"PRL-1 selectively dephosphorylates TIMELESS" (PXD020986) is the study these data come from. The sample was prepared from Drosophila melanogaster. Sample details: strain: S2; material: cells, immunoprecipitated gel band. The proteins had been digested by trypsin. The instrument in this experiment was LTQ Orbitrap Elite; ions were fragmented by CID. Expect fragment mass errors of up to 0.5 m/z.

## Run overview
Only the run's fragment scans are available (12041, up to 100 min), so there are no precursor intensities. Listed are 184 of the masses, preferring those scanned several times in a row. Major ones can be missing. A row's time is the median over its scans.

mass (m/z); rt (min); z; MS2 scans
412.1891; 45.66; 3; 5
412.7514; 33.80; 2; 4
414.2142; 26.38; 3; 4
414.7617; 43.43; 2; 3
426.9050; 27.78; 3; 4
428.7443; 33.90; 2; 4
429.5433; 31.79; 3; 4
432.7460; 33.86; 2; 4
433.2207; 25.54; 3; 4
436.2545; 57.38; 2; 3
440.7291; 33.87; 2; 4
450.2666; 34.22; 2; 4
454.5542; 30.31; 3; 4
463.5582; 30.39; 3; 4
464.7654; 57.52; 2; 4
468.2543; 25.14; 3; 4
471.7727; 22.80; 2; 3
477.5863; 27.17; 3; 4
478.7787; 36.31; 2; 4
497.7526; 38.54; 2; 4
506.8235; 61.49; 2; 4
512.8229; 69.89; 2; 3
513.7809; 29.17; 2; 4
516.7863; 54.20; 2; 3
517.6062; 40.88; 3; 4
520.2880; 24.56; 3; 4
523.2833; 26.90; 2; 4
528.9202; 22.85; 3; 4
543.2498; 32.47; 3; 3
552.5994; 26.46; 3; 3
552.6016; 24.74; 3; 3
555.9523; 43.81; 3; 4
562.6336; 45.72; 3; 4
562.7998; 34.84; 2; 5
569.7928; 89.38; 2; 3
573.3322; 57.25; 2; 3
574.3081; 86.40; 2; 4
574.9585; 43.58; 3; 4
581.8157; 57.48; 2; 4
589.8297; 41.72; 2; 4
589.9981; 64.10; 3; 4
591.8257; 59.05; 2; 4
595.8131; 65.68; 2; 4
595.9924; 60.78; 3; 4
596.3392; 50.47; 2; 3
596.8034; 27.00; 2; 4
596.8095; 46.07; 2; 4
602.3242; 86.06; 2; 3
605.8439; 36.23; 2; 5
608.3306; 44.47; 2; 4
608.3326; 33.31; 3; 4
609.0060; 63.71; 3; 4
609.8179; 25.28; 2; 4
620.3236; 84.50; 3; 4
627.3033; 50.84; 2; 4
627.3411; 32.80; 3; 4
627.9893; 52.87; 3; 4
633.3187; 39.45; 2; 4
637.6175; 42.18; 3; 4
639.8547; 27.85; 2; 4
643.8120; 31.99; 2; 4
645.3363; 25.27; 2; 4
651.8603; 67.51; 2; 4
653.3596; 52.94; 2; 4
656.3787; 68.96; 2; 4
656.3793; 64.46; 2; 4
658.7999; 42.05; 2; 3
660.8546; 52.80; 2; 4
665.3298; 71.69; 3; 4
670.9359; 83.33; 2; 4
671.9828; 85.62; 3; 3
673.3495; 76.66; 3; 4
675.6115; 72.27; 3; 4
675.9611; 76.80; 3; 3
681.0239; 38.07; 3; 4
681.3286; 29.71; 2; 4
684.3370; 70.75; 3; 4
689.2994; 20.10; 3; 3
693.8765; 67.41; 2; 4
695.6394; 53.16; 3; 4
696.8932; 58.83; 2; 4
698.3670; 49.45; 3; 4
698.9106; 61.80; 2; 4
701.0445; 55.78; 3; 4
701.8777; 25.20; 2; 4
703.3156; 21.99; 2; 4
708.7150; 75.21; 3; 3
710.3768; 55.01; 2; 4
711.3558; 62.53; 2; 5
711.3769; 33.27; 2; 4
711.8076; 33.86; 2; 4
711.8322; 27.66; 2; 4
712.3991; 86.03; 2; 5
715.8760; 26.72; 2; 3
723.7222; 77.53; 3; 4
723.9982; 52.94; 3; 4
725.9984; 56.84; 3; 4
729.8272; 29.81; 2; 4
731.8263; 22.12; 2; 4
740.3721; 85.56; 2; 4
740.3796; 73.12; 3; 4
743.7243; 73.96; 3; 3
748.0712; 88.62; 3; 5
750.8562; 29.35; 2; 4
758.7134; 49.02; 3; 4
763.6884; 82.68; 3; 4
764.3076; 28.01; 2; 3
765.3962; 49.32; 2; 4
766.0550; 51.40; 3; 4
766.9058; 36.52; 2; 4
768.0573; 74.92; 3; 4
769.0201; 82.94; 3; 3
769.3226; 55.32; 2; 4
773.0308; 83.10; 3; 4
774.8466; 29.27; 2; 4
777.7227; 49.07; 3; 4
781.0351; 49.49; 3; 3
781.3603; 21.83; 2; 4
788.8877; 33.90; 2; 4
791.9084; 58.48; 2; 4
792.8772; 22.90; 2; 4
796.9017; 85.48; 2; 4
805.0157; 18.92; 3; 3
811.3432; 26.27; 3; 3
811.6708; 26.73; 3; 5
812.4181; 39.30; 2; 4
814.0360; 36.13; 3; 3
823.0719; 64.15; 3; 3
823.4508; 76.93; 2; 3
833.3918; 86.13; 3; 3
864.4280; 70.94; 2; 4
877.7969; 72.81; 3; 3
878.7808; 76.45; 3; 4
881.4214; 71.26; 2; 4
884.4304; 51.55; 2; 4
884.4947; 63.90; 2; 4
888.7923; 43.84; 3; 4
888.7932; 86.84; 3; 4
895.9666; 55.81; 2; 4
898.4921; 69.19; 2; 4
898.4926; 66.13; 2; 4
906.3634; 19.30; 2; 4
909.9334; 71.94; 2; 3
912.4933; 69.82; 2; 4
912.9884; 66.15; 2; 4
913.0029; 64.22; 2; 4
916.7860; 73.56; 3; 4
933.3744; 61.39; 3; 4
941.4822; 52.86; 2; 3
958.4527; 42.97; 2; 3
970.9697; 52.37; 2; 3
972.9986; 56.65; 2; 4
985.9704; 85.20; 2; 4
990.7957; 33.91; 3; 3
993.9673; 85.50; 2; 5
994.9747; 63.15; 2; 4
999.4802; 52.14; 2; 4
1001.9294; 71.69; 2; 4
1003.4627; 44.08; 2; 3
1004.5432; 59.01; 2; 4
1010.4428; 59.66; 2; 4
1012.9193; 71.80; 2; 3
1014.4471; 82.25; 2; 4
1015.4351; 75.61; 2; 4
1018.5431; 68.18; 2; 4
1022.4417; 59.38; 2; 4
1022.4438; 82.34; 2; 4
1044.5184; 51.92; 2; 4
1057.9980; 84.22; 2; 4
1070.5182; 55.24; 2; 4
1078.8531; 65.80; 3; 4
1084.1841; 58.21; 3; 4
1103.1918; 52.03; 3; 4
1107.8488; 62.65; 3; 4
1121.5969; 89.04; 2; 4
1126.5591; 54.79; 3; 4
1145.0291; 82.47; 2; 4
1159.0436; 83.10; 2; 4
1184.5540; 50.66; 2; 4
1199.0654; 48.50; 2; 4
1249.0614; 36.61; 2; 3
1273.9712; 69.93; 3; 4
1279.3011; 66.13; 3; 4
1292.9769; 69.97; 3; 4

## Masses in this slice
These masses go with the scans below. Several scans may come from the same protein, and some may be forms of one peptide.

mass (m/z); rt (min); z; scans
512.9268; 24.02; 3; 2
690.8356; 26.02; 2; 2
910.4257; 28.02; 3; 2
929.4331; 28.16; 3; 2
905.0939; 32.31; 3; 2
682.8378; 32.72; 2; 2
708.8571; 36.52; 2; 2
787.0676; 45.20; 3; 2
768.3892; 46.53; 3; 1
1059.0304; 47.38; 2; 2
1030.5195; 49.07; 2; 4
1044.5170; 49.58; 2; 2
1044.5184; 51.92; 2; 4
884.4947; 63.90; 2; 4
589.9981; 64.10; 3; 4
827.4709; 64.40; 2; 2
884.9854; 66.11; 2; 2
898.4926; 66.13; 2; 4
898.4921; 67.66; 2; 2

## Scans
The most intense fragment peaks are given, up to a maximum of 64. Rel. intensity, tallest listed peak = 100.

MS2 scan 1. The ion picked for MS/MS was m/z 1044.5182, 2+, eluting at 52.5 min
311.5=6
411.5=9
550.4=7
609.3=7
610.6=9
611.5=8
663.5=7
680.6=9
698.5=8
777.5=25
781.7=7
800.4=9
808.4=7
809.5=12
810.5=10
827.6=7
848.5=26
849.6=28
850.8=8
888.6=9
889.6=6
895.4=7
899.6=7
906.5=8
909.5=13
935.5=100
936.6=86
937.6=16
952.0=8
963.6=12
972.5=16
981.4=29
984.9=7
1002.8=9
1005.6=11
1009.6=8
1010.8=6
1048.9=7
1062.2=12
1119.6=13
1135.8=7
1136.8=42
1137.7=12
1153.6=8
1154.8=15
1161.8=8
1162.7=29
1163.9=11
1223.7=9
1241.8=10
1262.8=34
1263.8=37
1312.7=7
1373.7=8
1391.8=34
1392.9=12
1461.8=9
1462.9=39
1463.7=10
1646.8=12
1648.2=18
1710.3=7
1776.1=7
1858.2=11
Sequence: GAGQGAGQAQTLISAS[+27.9949]TSLEGR
Match probability: 15%
Competing matches: GAGQGAGQAQTLISASTS[+27.9949]LEGR, 15%; GAGQGAGQAQTLISAST[+27.9949]SLEGR, 5%; anything else, 65%
Fragment ions for the first candidate: y7 = 777.5, y8 = 848.5, y9 = 935.5, y11 = 1161.8, y12 = 1262.8, y14 = 1461.8, y16 = 1646.8, y19^2+ = 952.0, b9 = 698.5, b13 = 1153.6, y13-17 = 1373.7, b8-18 = 609.3, b9-18 = 680.6, b10-18 = 808.4, b10-17 = 809.5, b11-18 = 909.5, b13-18 = 1135.8, b13-17 = 1136.8, b14-17 = 1223.7, a11 = 899.6, b13-17 isotope = 1137.7

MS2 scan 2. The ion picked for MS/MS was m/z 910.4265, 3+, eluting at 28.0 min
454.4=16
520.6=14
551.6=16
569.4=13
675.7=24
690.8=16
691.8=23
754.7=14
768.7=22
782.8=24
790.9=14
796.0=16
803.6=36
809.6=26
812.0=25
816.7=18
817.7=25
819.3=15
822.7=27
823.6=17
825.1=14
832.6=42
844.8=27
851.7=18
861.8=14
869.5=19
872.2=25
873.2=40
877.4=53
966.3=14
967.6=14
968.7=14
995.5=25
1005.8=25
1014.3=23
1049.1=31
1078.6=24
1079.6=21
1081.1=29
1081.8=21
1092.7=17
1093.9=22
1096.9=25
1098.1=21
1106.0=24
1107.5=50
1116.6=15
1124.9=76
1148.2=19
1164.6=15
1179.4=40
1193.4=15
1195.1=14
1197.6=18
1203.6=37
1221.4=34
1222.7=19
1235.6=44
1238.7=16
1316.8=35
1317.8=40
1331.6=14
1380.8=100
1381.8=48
Sequence: LSGSHSSGSSGYGGKPSTQASSSDM[+15.9949]IIK
Match probability: 90%
Fragment ions: y4 = 520.6, y9 = 967.6, y13 = 1380.8, y16^2+ = 812.0, y22^2+ = 1081.1, y23^2+ = 1124.9, y24^2+ = 1193.4, y24^3+ = 796.0, y25^3+ = 825.1, b6 = 569.4, b12 = 1107.5, b13 = 1164.6, b14 = 1221.4, b15^2+ = 675.7, b25^2+ = 1179.4, b26^2+ = 1235.6, y10-17 = 1078.6, b10-18 = 869.5, y7 or b18-17^2+ = 809.6, y27^3+ or b19-18^2+ = 873.2, y13 isotope = 1381.8

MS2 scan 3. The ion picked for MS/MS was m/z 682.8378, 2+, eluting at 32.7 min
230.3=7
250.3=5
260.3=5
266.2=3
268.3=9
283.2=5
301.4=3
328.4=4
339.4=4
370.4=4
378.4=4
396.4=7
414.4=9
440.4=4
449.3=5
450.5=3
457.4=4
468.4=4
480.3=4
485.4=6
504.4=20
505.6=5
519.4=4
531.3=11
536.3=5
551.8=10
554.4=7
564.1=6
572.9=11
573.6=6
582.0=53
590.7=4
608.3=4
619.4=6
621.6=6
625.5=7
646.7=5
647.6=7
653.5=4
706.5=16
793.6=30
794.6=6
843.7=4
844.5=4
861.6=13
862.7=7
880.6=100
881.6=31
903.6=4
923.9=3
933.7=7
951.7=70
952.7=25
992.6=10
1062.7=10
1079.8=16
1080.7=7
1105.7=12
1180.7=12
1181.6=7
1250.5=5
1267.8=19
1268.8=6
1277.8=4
Sequence: PSTQASSSDMIIK
Match probability: 99%
Fragment ions: y2 = 260.3, y4 = 504.4, y5 = 619.4, y6 = 706.5, y7 = 793.6, y8 = 880.6, y9 = 951.7, y10 = 1079.8, y11 = 1180.7, y12 = 1267.8, b4 = 414.4, b5 = 485.4, b9 = 861.6, b10 = 992.6, b11 = 1105.7, y9-18 = 933.7, y10-17 = 1062.7, y10-18^2+ = 531.3, y11-18^2+ = 582.0, b3-18 = 268.3, b4-18 = 396.4, b5-17 = 468.4, b6-18 = 554.4, b9-17 = 844.5, a5 = 457.4, y4 isotope = 505.6, y7 isotope = 794.6, b9 isotope = 862.7, y8 isotope = 881.6, y9 isotope = 952.7, y10 isotope = 1080.7, y11 isotope = 1181.6, y12 isotope = 1268.8

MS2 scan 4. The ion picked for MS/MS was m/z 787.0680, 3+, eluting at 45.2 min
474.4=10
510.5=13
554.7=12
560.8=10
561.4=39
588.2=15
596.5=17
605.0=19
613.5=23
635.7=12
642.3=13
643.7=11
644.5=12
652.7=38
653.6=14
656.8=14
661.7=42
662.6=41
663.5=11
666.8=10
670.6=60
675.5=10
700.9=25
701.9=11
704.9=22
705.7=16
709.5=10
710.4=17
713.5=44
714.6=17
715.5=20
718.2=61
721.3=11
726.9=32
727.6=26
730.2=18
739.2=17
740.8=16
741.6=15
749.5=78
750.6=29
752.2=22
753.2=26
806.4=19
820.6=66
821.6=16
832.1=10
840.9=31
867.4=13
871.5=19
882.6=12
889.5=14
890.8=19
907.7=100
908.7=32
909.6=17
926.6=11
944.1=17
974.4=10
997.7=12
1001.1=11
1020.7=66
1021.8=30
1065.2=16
Sequence: [+57.0215]-NKGAGQGAGQAQTLISASTSLEGR
Match probability: 45%
Competing matches: NK[+57.0215]GAGQGAGQAQTLISASTSLEGR, 10%; anything else, 45%
Fragment ions for the first candidate: y4 = 474.4, y5 = 561.4, y7 = 749.5, y8 = 820.6, y9 = 907.7, y10 = 1020.7, b6 = 613.5, b10 = 926.6, b11 = 997.7, b14^2+ = 670.6, b15^2+ = 726.9, y6-18 = 644.5, b6-17 = 596.5, b14-18^2+ = 661.7, y7 isotope = 750.6, y8 isotope = 821.6, y9 isotope = 908.7, y10 isotope = 1021.8

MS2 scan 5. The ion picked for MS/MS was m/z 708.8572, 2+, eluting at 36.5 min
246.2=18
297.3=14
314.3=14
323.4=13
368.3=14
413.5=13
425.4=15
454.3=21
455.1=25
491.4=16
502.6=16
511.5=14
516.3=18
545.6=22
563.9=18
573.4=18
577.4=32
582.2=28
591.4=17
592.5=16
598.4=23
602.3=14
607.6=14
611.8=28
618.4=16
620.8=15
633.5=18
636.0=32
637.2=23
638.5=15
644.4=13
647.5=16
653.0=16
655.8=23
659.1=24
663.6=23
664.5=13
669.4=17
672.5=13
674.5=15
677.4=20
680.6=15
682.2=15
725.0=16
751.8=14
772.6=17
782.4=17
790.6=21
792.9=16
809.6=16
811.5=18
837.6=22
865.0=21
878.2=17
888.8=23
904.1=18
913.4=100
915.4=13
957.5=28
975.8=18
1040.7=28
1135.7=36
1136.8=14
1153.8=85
Sequence: GAGQGAGQAQTLISAS
Match probability: 55%
Competing matches: anything else, 45%
Fragment ions: y6 = 591.4, y8 = 790.6, y10 = 975.8, b4 = 314.3, b12 = 1040.7, b13 = 1153.8, y3-18 = 246.2, y6-18 = 573.4, y8-18 = 772.6, b4-17 = 297.3, b6-17 = 425.4, b13-18 = 1135.7, b13-18 isotope = 1136.8

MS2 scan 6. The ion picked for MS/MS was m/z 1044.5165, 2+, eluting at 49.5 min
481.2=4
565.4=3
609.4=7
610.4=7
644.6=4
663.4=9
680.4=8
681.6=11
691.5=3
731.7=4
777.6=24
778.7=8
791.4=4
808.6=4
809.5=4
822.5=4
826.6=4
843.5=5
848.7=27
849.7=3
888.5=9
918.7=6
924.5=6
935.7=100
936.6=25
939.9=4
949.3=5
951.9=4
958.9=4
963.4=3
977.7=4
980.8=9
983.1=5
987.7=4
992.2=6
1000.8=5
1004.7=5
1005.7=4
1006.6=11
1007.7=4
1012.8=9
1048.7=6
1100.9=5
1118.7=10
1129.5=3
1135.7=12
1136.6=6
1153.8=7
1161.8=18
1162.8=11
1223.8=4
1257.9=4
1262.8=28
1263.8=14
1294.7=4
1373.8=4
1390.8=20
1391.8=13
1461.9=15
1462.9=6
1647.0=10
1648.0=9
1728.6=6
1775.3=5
Sequence: GAGQGAGQAQTLISAS[+27.9949]TSLEGR
Match probability: 40%
Competing matches: GAGQGAGQAQTLISASTS[+27.9949]LEGR, 30%; GAGQGAGQAQTLISAST[+27.9949]SLEGR, 20%
Fragment ions for the first candidate: y7 = 777.6, y8 = 848.7, y9 = 935.7, y10 = 1048.7, y11 = 1161.8, y12 = 1262.8, y13 = 1390.8, y14 = 1461.9, y14^2+ = 731.7, y16 = 1647.0, y20^2+ = 980.8, b10 = 826.6, b13 = 1153.8, y6-18 = 644.6, y13-17 = 1373.8, b8-18 = 609.4, b9-18 = 680.4, b9-17 = 681.6, b10-18 = 808.6, b13-18 = 1135.7, b14-17 = 1223.8, y7 isotope = 778.7, y8 isotope = 849.7, y9 isotope = 936.6, y11 isotope = 1162.8, y12 isotope = 1263.8, y13 isotope = 1391.8, y14 isotope = 1462.9, y16 isotope = 1648.0

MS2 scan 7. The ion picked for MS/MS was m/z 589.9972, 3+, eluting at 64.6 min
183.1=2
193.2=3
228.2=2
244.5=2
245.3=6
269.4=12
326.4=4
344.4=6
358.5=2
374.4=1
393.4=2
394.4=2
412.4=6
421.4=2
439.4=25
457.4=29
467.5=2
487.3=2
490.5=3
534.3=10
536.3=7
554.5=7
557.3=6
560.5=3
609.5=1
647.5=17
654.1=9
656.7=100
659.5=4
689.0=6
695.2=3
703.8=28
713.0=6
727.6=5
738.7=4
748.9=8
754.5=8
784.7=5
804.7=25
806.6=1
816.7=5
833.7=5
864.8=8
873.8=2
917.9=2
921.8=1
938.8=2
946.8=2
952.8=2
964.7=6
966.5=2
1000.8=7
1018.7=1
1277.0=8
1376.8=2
Sequence: GGSAAIPPVTLTESLLNK
Match probability: 99%
Fragment ions: y3 = 374.4, y6 = 703.8, y7 = 804.7, y12^2+ = 656.7, y13^2+ = 713.0, y14^2+ = 748.9, b5 = 344.4, b6 = 457.4, b7 = 554.5, b11 = 964.7, b16^2+ = 754.5, y9-18 = 1000.8, y12-18^2+ = 647.5, b6-18 = 439.4, b10-18 = 833.7, b11-18 = 946.8, b15-18^2+ = 689.0

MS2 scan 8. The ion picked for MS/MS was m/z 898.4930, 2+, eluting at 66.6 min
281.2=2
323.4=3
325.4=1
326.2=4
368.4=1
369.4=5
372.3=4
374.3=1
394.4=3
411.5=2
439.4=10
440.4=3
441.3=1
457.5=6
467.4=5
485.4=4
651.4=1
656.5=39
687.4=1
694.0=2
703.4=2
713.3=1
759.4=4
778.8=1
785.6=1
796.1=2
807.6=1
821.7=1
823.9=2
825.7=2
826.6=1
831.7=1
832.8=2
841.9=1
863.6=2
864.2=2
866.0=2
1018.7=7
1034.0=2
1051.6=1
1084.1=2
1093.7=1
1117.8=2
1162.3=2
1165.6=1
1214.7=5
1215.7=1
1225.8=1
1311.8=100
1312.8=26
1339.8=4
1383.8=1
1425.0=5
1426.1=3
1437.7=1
Sequence: GGS[+27.9949]AAIPPVTLTESLLNK
Match probability: 25%
Competing matches: [+27.9949]-GGSAAIPPVTLTESLLNK, 10%; anything else, 65%
Fragment ions for the first candidate: y3 = 374.3, y9 = 1018.7, y11 = 1214.7, y12 = 1311.8, y12^2+ = 656.5, y13 = 1425.0, b5 = 372.3, b6 = 485.4, b12 = 1093.7, b6-18 = 467.4, y11 isotope = 1215.7, y12 isotope = 1312.8, y13 isotope = 1426.1

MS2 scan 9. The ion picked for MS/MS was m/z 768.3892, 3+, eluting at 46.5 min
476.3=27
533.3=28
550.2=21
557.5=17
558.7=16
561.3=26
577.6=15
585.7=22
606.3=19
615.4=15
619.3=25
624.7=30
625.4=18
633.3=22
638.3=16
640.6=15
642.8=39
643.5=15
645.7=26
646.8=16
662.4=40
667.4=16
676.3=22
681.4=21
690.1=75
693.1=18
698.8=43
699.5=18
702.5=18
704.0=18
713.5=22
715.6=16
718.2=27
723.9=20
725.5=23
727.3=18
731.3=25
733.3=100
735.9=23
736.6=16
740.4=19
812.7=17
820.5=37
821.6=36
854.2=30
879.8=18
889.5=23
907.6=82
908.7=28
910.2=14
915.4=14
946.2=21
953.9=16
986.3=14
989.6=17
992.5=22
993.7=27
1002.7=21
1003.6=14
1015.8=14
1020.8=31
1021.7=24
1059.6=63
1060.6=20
Sequence: N[+0.9840]KGAGQGAGQAQTLISASTSLEGR
Match probability: 40%
Competing matches: NKGAGQ[+0.9840]GAGQAQTLISASTSLEGR, 15%; NKGAGQGAGQAQ[+0.9840]TLISASTSLEGR, 15%; NKGAGQGAGQ[+0.9840]AQTLISASTSLEGR, 15%; anything else, 15%
Fragment ions for the first candidate: y5 = 561.3, y6 = 662.4, y8 = 820.5, y9 = 907.6, y10 = 1020.8, b14^2+ = 642.8, b15^2+ = 698.8, y9-18 = 889.5, b8-18 = 667.4, b15-18^2+ = 690.1, y9 isotope = 908.7, y10 isotope = 1021.7

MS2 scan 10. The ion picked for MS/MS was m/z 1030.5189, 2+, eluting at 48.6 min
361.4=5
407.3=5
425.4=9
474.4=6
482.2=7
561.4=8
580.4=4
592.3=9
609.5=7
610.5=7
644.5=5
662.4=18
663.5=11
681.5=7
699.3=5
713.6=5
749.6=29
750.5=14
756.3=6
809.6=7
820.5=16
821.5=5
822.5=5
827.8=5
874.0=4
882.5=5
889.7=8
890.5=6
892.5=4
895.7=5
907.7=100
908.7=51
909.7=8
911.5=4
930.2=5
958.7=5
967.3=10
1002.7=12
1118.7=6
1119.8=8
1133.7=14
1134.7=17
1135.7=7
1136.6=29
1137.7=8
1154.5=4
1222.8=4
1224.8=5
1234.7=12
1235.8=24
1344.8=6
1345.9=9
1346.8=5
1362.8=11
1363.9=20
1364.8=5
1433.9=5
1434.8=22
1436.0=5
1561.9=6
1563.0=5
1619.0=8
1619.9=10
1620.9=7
Sequence: GAGQGAGQAQTLISASTSLEGR
Match probability: 99%
Fragment ions: y3 = 361.4, y4 = 474.4, y5 = 561.4, y6 = 662.4, y7 = 749.6, y8 = 820.5, y9 = 907.7, y11 = 1133.7, y12 = 1234.7, y13 = 1362.8, y14 = 1433.9, y15 = 1561.9, y16 = 1619.0, y18^2+ = 874.0, y6-18 = 644.5, y13-18 = 1344.8, b6-17 = 425.4, b7-17 = 482.2, b9-17 = 681.5, b10-17 = 809.6, b13-17 = 1136.6, b14-18 = 1222.8, y7 isotope = 750.5, y8 isotope = 821.5, y9 isotope = 908.7, b13-17 isotope = 1137.7, y15 isotope = 1563.0

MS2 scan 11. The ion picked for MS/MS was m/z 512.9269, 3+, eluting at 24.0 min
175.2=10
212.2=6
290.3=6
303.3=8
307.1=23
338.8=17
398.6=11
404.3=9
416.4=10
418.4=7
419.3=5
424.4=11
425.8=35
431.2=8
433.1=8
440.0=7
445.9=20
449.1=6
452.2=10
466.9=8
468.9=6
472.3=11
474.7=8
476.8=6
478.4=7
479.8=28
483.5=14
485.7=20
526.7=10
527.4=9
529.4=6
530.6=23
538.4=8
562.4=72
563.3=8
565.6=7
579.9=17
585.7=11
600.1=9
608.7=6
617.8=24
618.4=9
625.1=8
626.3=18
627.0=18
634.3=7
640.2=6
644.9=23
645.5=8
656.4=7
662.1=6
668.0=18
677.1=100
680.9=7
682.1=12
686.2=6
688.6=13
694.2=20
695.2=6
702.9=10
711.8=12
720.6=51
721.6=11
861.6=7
Sequence: PSTQASSSDM[+15.9949]IIKR
Match probability: 99%
Fragment ions: y1 = 175.2, y2 = 303.3, y3 = 416.4, y4 = 529.4, y5^2+ = 338.8, y7^2+ = 440.0, y8^2+ = 483.5, y9^2+ = 526.7, y10^2+ = 562.4, y11^2+ = 626.3, y12^2+ = 677.1, y13^2+ = 720.6, b13^2+ = 682.1, b12-18^2+ = 608.7

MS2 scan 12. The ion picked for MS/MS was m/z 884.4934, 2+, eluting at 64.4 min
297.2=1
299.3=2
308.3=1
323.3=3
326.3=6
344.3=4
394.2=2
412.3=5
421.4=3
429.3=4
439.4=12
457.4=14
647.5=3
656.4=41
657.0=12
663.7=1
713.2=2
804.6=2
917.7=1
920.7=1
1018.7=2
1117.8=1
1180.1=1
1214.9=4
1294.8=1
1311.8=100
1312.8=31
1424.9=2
Same neutral mass as scan 7, in a different charge state and at about the same time. Shared peaks include that scan's b5, b6, y7, y12^2+ and y13^2+.
Sequence: GGSAAIPPVTLTESLLNK
Match probability: 90%
Fragment ions: y7 = 804.6, y8 = 917.7, y9 = 1018.7, y10 = 1117.8, y11 = 1214.9, y12 = 1311.8, y12^2+ = 656.4, y13^2+ = 713.2, b5 = 344.3, b6 = 457.4, y12-17 = 1294.8, y12-18^2+ = 647.5, b5-18 = 326.3, b6-18 = 439.4, a6 = 429.3, y12 isotope = 1312.8

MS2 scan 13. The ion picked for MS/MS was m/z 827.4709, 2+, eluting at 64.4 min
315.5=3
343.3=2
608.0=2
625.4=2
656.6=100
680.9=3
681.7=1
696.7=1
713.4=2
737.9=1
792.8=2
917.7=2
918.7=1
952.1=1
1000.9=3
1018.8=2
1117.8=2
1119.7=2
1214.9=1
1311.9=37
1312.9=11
Compared with scan 7, the neutral mass is about 114.04 Da lighter. Shared peaks include that scan's y12^2+ and y13^2+. Moved by the same mass: that scan's b6 to 343.3 (b4 here).
Sequence: SAAIPPVTLTESLLNK
Match probability: 90%
Fragment ions: y8 = 917.7, y9 = 1018.8, y10 = 1117.8, y12 = 1311.9, y12^2+ = 656.6, y13^2+ = 713.4, b4 = 343.3, y9-18 = 1000.9, a4 = 315.5, y8 isotope = 918.7, y12 isotope = 1312.9

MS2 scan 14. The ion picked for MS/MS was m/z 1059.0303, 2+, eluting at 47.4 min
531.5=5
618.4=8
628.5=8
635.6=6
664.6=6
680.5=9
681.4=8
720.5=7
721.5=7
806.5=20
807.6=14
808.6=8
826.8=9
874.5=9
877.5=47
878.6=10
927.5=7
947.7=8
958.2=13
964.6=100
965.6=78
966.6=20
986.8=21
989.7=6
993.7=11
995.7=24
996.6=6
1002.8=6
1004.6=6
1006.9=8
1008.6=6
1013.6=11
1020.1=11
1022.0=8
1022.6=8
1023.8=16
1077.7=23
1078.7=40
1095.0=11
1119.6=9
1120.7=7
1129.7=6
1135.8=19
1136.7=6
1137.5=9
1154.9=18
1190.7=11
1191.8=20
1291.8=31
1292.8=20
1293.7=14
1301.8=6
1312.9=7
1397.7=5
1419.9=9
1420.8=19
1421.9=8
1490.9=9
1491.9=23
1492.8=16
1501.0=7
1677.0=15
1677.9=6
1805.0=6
Compared with scan 10, the neutral mass is about 57.02 Da heavier. Moved by the same mass: that scan's y4 to 531.5, y5 to 618.4, y7 to 806.5, y8 to 877.5, y9 to 964.6.
Sequence: GAGQGAGQAQTLISASTSLE[+57.0215]GR
Match probability: 70%
Competing matches: anything else, 30%
Fragment ions: y4 = 531.5, y5 = 618.4, y7 = 806.5, y8 = 877.5, y9 = 964.6, y10 = 1077.7, y11 = 1190.7, y12 = 1291.8, y13 = 1419.9, y14 = 1490.9, b11 = 927.5, b9-18 = 680.5, b12-18 = 1022.6, y8 isotope = 878.6, y9 isotope = 965.6, y12 isotope = 1292.8

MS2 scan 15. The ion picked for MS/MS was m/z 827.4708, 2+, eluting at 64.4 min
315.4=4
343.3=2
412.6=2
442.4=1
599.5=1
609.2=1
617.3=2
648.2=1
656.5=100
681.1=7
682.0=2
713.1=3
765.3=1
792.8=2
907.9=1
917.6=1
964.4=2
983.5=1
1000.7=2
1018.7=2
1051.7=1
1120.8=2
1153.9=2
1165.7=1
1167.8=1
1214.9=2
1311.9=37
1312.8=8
The same precursor as scan 13 and at about the same time. The peaks in common include that scan's b4, y12, y12^2+ and y13^2+.
Sequence: SAAIPPVTLTESLLNK
Match probability: 90%
Fragment ions: y11 = 1214.9, y12 = 1311.9, y12^2+ = 656.5, y13^2+ = 713.1, b4 = 343.3, y9-18 = 1000.7, a4 = 315.4, y12 isotope = 1312.8

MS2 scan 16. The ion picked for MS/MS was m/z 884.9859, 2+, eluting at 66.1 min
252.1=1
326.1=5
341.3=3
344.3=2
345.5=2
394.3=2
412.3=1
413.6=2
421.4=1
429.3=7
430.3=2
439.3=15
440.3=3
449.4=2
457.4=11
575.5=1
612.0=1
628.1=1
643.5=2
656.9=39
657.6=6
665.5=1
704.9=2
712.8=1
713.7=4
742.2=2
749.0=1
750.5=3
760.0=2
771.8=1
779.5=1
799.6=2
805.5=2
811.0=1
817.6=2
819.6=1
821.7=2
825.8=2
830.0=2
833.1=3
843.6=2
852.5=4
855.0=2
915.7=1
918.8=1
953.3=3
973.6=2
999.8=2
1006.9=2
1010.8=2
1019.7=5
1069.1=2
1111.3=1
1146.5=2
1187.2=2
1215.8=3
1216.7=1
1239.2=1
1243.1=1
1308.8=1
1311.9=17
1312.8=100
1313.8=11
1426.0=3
Relative to scan 7, the neutral mass is about 0.99 Da heavier. The peaks in common include scan 7's b5, b6 and y12^2+.
Sequence: GGSAAIPPVTLTESLLN[+0.9840]K
Match probability: 80%
Competing matches: anything else, 20%
Fragment ions: y5 = 575.5, y7 = 805.5, y9 = 1019.7, y11 = 1215.8, y12 = 1312.8, y12^2+ = 656.9, y13 = 1426.0, y13^2+ = 713.7, b5 = 344.3, b6 = 457.4, b9 = 750.5, b6-18 = 439.3, a6 = 429.3, y11 isotope = 1216.7, y12 isotope = 1313.8

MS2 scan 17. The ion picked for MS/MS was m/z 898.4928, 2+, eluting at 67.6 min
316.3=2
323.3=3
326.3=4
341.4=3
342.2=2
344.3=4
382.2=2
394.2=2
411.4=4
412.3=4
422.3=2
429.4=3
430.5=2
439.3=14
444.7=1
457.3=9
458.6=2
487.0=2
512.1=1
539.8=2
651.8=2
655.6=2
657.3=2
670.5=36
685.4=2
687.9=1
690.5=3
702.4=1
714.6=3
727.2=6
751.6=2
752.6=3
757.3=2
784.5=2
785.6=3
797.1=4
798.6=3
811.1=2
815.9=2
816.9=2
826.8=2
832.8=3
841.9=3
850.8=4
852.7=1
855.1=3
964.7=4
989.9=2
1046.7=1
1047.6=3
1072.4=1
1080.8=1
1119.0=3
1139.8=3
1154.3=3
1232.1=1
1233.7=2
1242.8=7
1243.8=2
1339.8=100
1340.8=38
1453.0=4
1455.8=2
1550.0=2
Sequence: GGSAAIPPVTLTES[+27.9949]LLNK
Match probability: 25%
Competing matches: GGSAAIPPVTLT[+27.9949]ESLLNK, 10%; anything else, 65%
Fragment ions for the first candidate: y11 = 1242.8, y12 = 1339.8, y12^2+ = 670.5, y13 = 1453.0, y13^2+ = 727.2, b5 = 344.3, b6 = 457.3, b11 = 964.7, y6-17 = 714.6, b5-18 = 326.3, b6-18 = 439.3, b12-18 = 1047.6, a5 = 316.3, a6 = 429.4, y11 isotope = 1243.8, y12 isotope = 1340.8

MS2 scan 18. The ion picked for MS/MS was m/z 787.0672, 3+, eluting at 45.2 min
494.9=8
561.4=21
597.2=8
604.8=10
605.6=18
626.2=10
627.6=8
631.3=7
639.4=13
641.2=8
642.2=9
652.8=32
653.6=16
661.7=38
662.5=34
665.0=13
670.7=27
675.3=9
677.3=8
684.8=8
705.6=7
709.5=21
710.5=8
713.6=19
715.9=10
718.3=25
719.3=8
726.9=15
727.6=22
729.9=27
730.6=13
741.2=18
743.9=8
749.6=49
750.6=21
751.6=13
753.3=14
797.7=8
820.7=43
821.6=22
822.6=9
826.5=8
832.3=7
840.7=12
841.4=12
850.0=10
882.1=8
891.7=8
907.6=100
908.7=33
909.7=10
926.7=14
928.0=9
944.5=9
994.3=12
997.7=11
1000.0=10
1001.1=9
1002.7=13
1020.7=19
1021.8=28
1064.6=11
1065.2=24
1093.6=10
Sequence: [+57.0215]-NKGAGQGAGQAQTLISASTSLEGR
Match probability: 40%
Competing matches: NK[+57.0215]GAGQGAGQAQTLISASTSLEGR, 20%; anything else, 40%
Fragment ions for the first candidate: y5 = 561.4, y6 = 662.5, y7 = 749.6, y8 = 820.7, y9 = 907.6, y10 = 1020.7, b10 = 926.7, b11 = 997.7, b14^2+ = 670.7, b14-18^2+ = 661.7, a8 = 713.6, y7 isotope = 750.6, y8 isotope = 821.6, y9 isotope = 908.7

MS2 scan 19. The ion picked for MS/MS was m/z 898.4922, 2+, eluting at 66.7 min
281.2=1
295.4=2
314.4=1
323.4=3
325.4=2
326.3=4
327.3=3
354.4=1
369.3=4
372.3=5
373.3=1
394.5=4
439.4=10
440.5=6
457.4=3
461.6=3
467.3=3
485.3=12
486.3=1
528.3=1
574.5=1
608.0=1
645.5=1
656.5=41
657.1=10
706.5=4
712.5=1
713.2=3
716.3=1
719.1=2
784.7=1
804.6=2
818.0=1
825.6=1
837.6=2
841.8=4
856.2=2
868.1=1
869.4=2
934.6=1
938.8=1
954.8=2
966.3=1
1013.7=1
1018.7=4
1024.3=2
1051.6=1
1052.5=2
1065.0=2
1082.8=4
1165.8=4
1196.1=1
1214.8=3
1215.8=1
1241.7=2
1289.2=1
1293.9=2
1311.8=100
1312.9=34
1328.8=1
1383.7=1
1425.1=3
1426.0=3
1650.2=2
Sequence: [+27.9949]-GGSAAIPPVTLTESLLNK
Match probability: 20%
Competing matches: GGS[+27.9949]AAIPPVTLTESLLNK, 15%; anything else, 65%
Fragment ions for the first candidate: y5 = 574.5, y7 = 804.6, y9 = 1018.7, y11 = 1214.8, y12 = 1311.8, y12^2+ = 656.5, y13 = 1425.1, y13^2+ = 713.2, b5 = 372.3, b6 = 485.3, b6-18 = 467.3, a6 = 457.4, b5 isotope = 373.3, b6 isotope = 486.3, y11 isotope = 1215.8, y12 isotope = 1312.9, y13 isotope = 1426.0

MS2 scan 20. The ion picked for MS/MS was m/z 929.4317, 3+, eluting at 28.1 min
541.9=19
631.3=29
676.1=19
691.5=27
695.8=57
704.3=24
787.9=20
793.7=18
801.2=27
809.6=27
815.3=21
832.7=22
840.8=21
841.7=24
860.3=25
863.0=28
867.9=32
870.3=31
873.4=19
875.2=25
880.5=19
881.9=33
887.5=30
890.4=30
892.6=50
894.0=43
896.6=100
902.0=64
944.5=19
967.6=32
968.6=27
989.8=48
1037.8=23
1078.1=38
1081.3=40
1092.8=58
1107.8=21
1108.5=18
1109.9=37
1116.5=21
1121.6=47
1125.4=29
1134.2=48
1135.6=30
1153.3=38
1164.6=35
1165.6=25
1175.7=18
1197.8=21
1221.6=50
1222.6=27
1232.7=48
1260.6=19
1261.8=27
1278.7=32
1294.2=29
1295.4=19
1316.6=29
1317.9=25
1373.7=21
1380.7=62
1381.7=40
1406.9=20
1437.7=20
Sequence: LSGSHSSGSSGYGGK[+57.0215]PSTQASSSDM[+15.9949]IIK
Match probability: 15%
Competing matches: LSGSH[+57.0215]SSGSSGYGGKPSTQASSSDM[+15.9949]IIK, 10%; [+57.0215]-LSGSHSSGSSGYGGKPSTQASSSDM[+15.9949]IIK, 5%; anything else, 70%
Fragment ions for the first candidate: y7 = 809.6, y8 = 896.6, y9 = 967.6, y13 = 1380.7, y15^3+ = 541.9, y16^2+ = 840.8, y20^2+ = 1037.8, y22^2+ = 1109.9, y23^2+ = 1153.3, y26^3+ = 863.0, b10 = 887.5, b11 = 944.5, b13 = 1164.6, b21^2+ = 989.8, b24^2+ = 1134.2, b14 or y24^2+ = 1221.6, b13 isotope = 1165.6, y13 isotope = 1381.7

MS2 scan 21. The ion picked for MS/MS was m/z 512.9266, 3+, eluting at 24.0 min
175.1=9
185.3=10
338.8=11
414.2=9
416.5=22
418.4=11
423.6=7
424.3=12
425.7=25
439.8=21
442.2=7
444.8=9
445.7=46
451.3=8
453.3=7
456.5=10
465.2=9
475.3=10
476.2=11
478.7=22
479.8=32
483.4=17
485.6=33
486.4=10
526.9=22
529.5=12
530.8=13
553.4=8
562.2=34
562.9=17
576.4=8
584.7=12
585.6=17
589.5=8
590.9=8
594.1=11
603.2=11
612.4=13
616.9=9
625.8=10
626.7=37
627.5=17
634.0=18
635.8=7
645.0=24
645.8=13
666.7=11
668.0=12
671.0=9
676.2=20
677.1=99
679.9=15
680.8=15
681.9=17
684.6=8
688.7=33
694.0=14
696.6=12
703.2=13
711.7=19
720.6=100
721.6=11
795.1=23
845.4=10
Same precursor as scan 11 and at about the same time. Recurring here: that scan's y4, y7^2+, y8^2+, y9^2+, y10^2+, y11^2+, y12^2+ and y13^2+.
Sequence: PSTQASSSDM[+15.9949]IIKR
Match probability: 99%
Fragment ions: y1 = 175.1, y3 = 416.5, y4 = 529.5, y7^2+ = 439.8, y8^2+ = 483.4, y9^2+ = 526.9, y10^2+ = 562.2, y11^2+ = 626.7, y12^2+ = 677.1, y13^2+ = 720.6, b2 = 185.3, b5 = 485.6, b13^2+ = 681.9, b5 isotope = 486.4

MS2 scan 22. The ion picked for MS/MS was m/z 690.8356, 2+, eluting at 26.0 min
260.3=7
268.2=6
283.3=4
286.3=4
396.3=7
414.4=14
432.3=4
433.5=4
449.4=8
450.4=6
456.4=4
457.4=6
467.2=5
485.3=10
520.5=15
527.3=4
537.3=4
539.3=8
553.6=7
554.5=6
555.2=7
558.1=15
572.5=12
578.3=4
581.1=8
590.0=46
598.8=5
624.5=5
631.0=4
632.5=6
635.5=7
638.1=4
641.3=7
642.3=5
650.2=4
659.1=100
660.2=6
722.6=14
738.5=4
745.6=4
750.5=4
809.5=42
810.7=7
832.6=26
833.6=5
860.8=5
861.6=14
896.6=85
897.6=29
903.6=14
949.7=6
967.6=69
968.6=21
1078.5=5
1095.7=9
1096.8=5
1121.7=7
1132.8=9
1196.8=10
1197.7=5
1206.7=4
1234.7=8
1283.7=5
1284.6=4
Against scan 3, the neutral mass is about 16.00 Da heavier. Shared peaks include that scan's b4, b5, b9 and y2. Shifted by that mass: that scan's b11 to 1121.7, y4 to 520.5, y5 to 635.5, y6 to 722.6, y7 to 809.5.
Sequence: PSTQASSSDM[+15.9949]IIK
Match probability: 99%
Fragment ions: y2 = 260.3, y4 = 520.5, y5 = 635.5, y6 = 722.6, y7 = 809.5, y8 = 896.6, y9 = 967.6, y10 = 1095.7, y11 = 1196.8, y12 = 1283.7, b3 = 286.3, b4 = 414.4, b5 = 485.3, b6 = 572.5, b9 = 861.6, b11 = 1121.7, b12 = 1234.7, y9-18 = 949.7, y11-18^2+ = 590.0, b3-18 = 268.2, b4-18 = 396.3, b7-18 = 641.3, a5 = 457.4, a12 = 1206.7, y7 isotope = 810.7, y8 isotope = 897.6, y9 isotope = 968.6, y10 isotope = 1096.8, y11 isotope = 1197.7, y12 isotope = 1284.6

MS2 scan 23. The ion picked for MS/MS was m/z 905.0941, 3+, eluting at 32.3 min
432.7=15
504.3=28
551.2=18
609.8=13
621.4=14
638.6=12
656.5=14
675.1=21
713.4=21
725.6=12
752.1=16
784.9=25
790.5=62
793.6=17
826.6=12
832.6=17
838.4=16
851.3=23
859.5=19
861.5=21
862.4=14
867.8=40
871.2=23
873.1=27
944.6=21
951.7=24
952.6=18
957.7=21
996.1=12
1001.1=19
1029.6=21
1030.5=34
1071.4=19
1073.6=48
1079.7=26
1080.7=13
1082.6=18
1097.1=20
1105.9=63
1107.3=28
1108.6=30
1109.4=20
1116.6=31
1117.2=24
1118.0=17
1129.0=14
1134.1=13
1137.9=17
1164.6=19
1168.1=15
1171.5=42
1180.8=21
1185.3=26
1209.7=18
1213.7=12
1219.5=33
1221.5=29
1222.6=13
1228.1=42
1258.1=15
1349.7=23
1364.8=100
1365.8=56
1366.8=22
Against scan 2, the neutral mass is about 16.00 Da lighter. Shared peaks include scan 2's b13 and b14. Moved by the same mass, divided by the ion's charge: that scan's b25^2+ to 1171.5, y4 to 504.3, y9 to 951.7, y13 to 1364.8, y23^2+ to 1116.6.
Sequence: LSGSHSSGSSGYGGKPSTQASSSDMIIK
Match probability: 99%
Fragment ions: y4 = 504.3, y7 = 793.6, y9 = 951.7, y10 = 1079.7, y11 = 1180.8, y13 = 1364.8, y19^2+ = 957.7, y20^2+ = 1001.1, y21^2+ = 1029.6, y23^2+ = 1116.6, y24^2+ = 1185.3, y24^3+ = 790.5, y27^3+ = 867.8, b7 = 656.5, b8 = 713.4, b11 = 944.6, b13 = 1164.6, b14 = 1221.5, b15 = 1349.7, b24^2+ = 1105.9, b25^2+ = 1171.5, b19-18^2+ = 873.1, a10 = 859.5, y9 isotope = 952.6, y10 isotope = 1080.7, b14 isotope = 1222.6, y13 isotope = 1365.8

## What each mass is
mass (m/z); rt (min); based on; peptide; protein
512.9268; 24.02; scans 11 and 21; PSTQASSSDM[+15.9949]IIKR; per
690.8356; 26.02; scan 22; PSTQASSSDM[+15.9949]IIK; per
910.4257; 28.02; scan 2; LSGSHSSGSSGYGGKPSTQASSSDM[+15.9949]IIK; per
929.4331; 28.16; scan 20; LSGSHSSGSSGYGGK[+57.0215]PSTQASSSDM[+15.9949]IIK (only a guess); per, if the peptide is right
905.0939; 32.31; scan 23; LSGSHSSGSSGYGGKPSTQASSSDMIIK; per
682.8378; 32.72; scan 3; PSTQASSSDMIIK; per
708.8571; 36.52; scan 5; GAGQGAGQAQTLISAS (uncertain); per, if the peptide is right
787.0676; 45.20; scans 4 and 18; [+57.0215]-NKGAGQGAGQAQTLISASTSLEGR (only a guess); per, if the peptide is right
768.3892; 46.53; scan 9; N[+0.9840]KGAGQGAGQAQTLISASTSLEGR (site uncertain); per
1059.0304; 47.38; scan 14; GAGQGAGQAQTLISASTSLE[+57.0215]GR (uncertain); per, if the peptide is right
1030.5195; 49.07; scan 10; GAGQGAGQAQTLISASTSLEGR; per
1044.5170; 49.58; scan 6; GAGQGAGQAQTLISAS[+27.9949]TSLEGR (site uncertain); per
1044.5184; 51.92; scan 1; GAGQGAGQAQTLISAS[+27.9949]TSLEGR (only a guess); per, if the peptide is right
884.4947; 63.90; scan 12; GGSAAIPPVTLTESLLNK; a variant or close relative of per
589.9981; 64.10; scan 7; GGSAAIPPVTLTESLLNK; a variant or close relative of per
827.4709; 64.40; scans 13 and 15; SAAIPPVTLTESLLNK; a variant or close relative of per
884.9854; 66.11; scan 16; GGSAAIPPVTLTESLLN[+0.9840]K (uncertain); a variant or close relative of per, if the peptide is right
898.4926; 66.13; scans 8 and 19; GGS[+27.9949]AAIPPVTLTESLLNK (only a guess); a variant or close relative of per, if the peptide is right
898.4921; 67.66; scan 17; GGSAAIPPVTLTES[+27.9949]LLNK (only a guess); a variant or close relative of per, if the peptide is right

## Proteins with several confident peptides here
- Scans 2, 3, 6, 7, 9, 10, 11, 12, 13, 15, 21, 22 and 23: 7 peptides of Period circadian protein (per, P07663) or of its close relatives. Scans 1, 4, 5, 8, 14, 16, 17, 18, 19 and 20 may belong here too.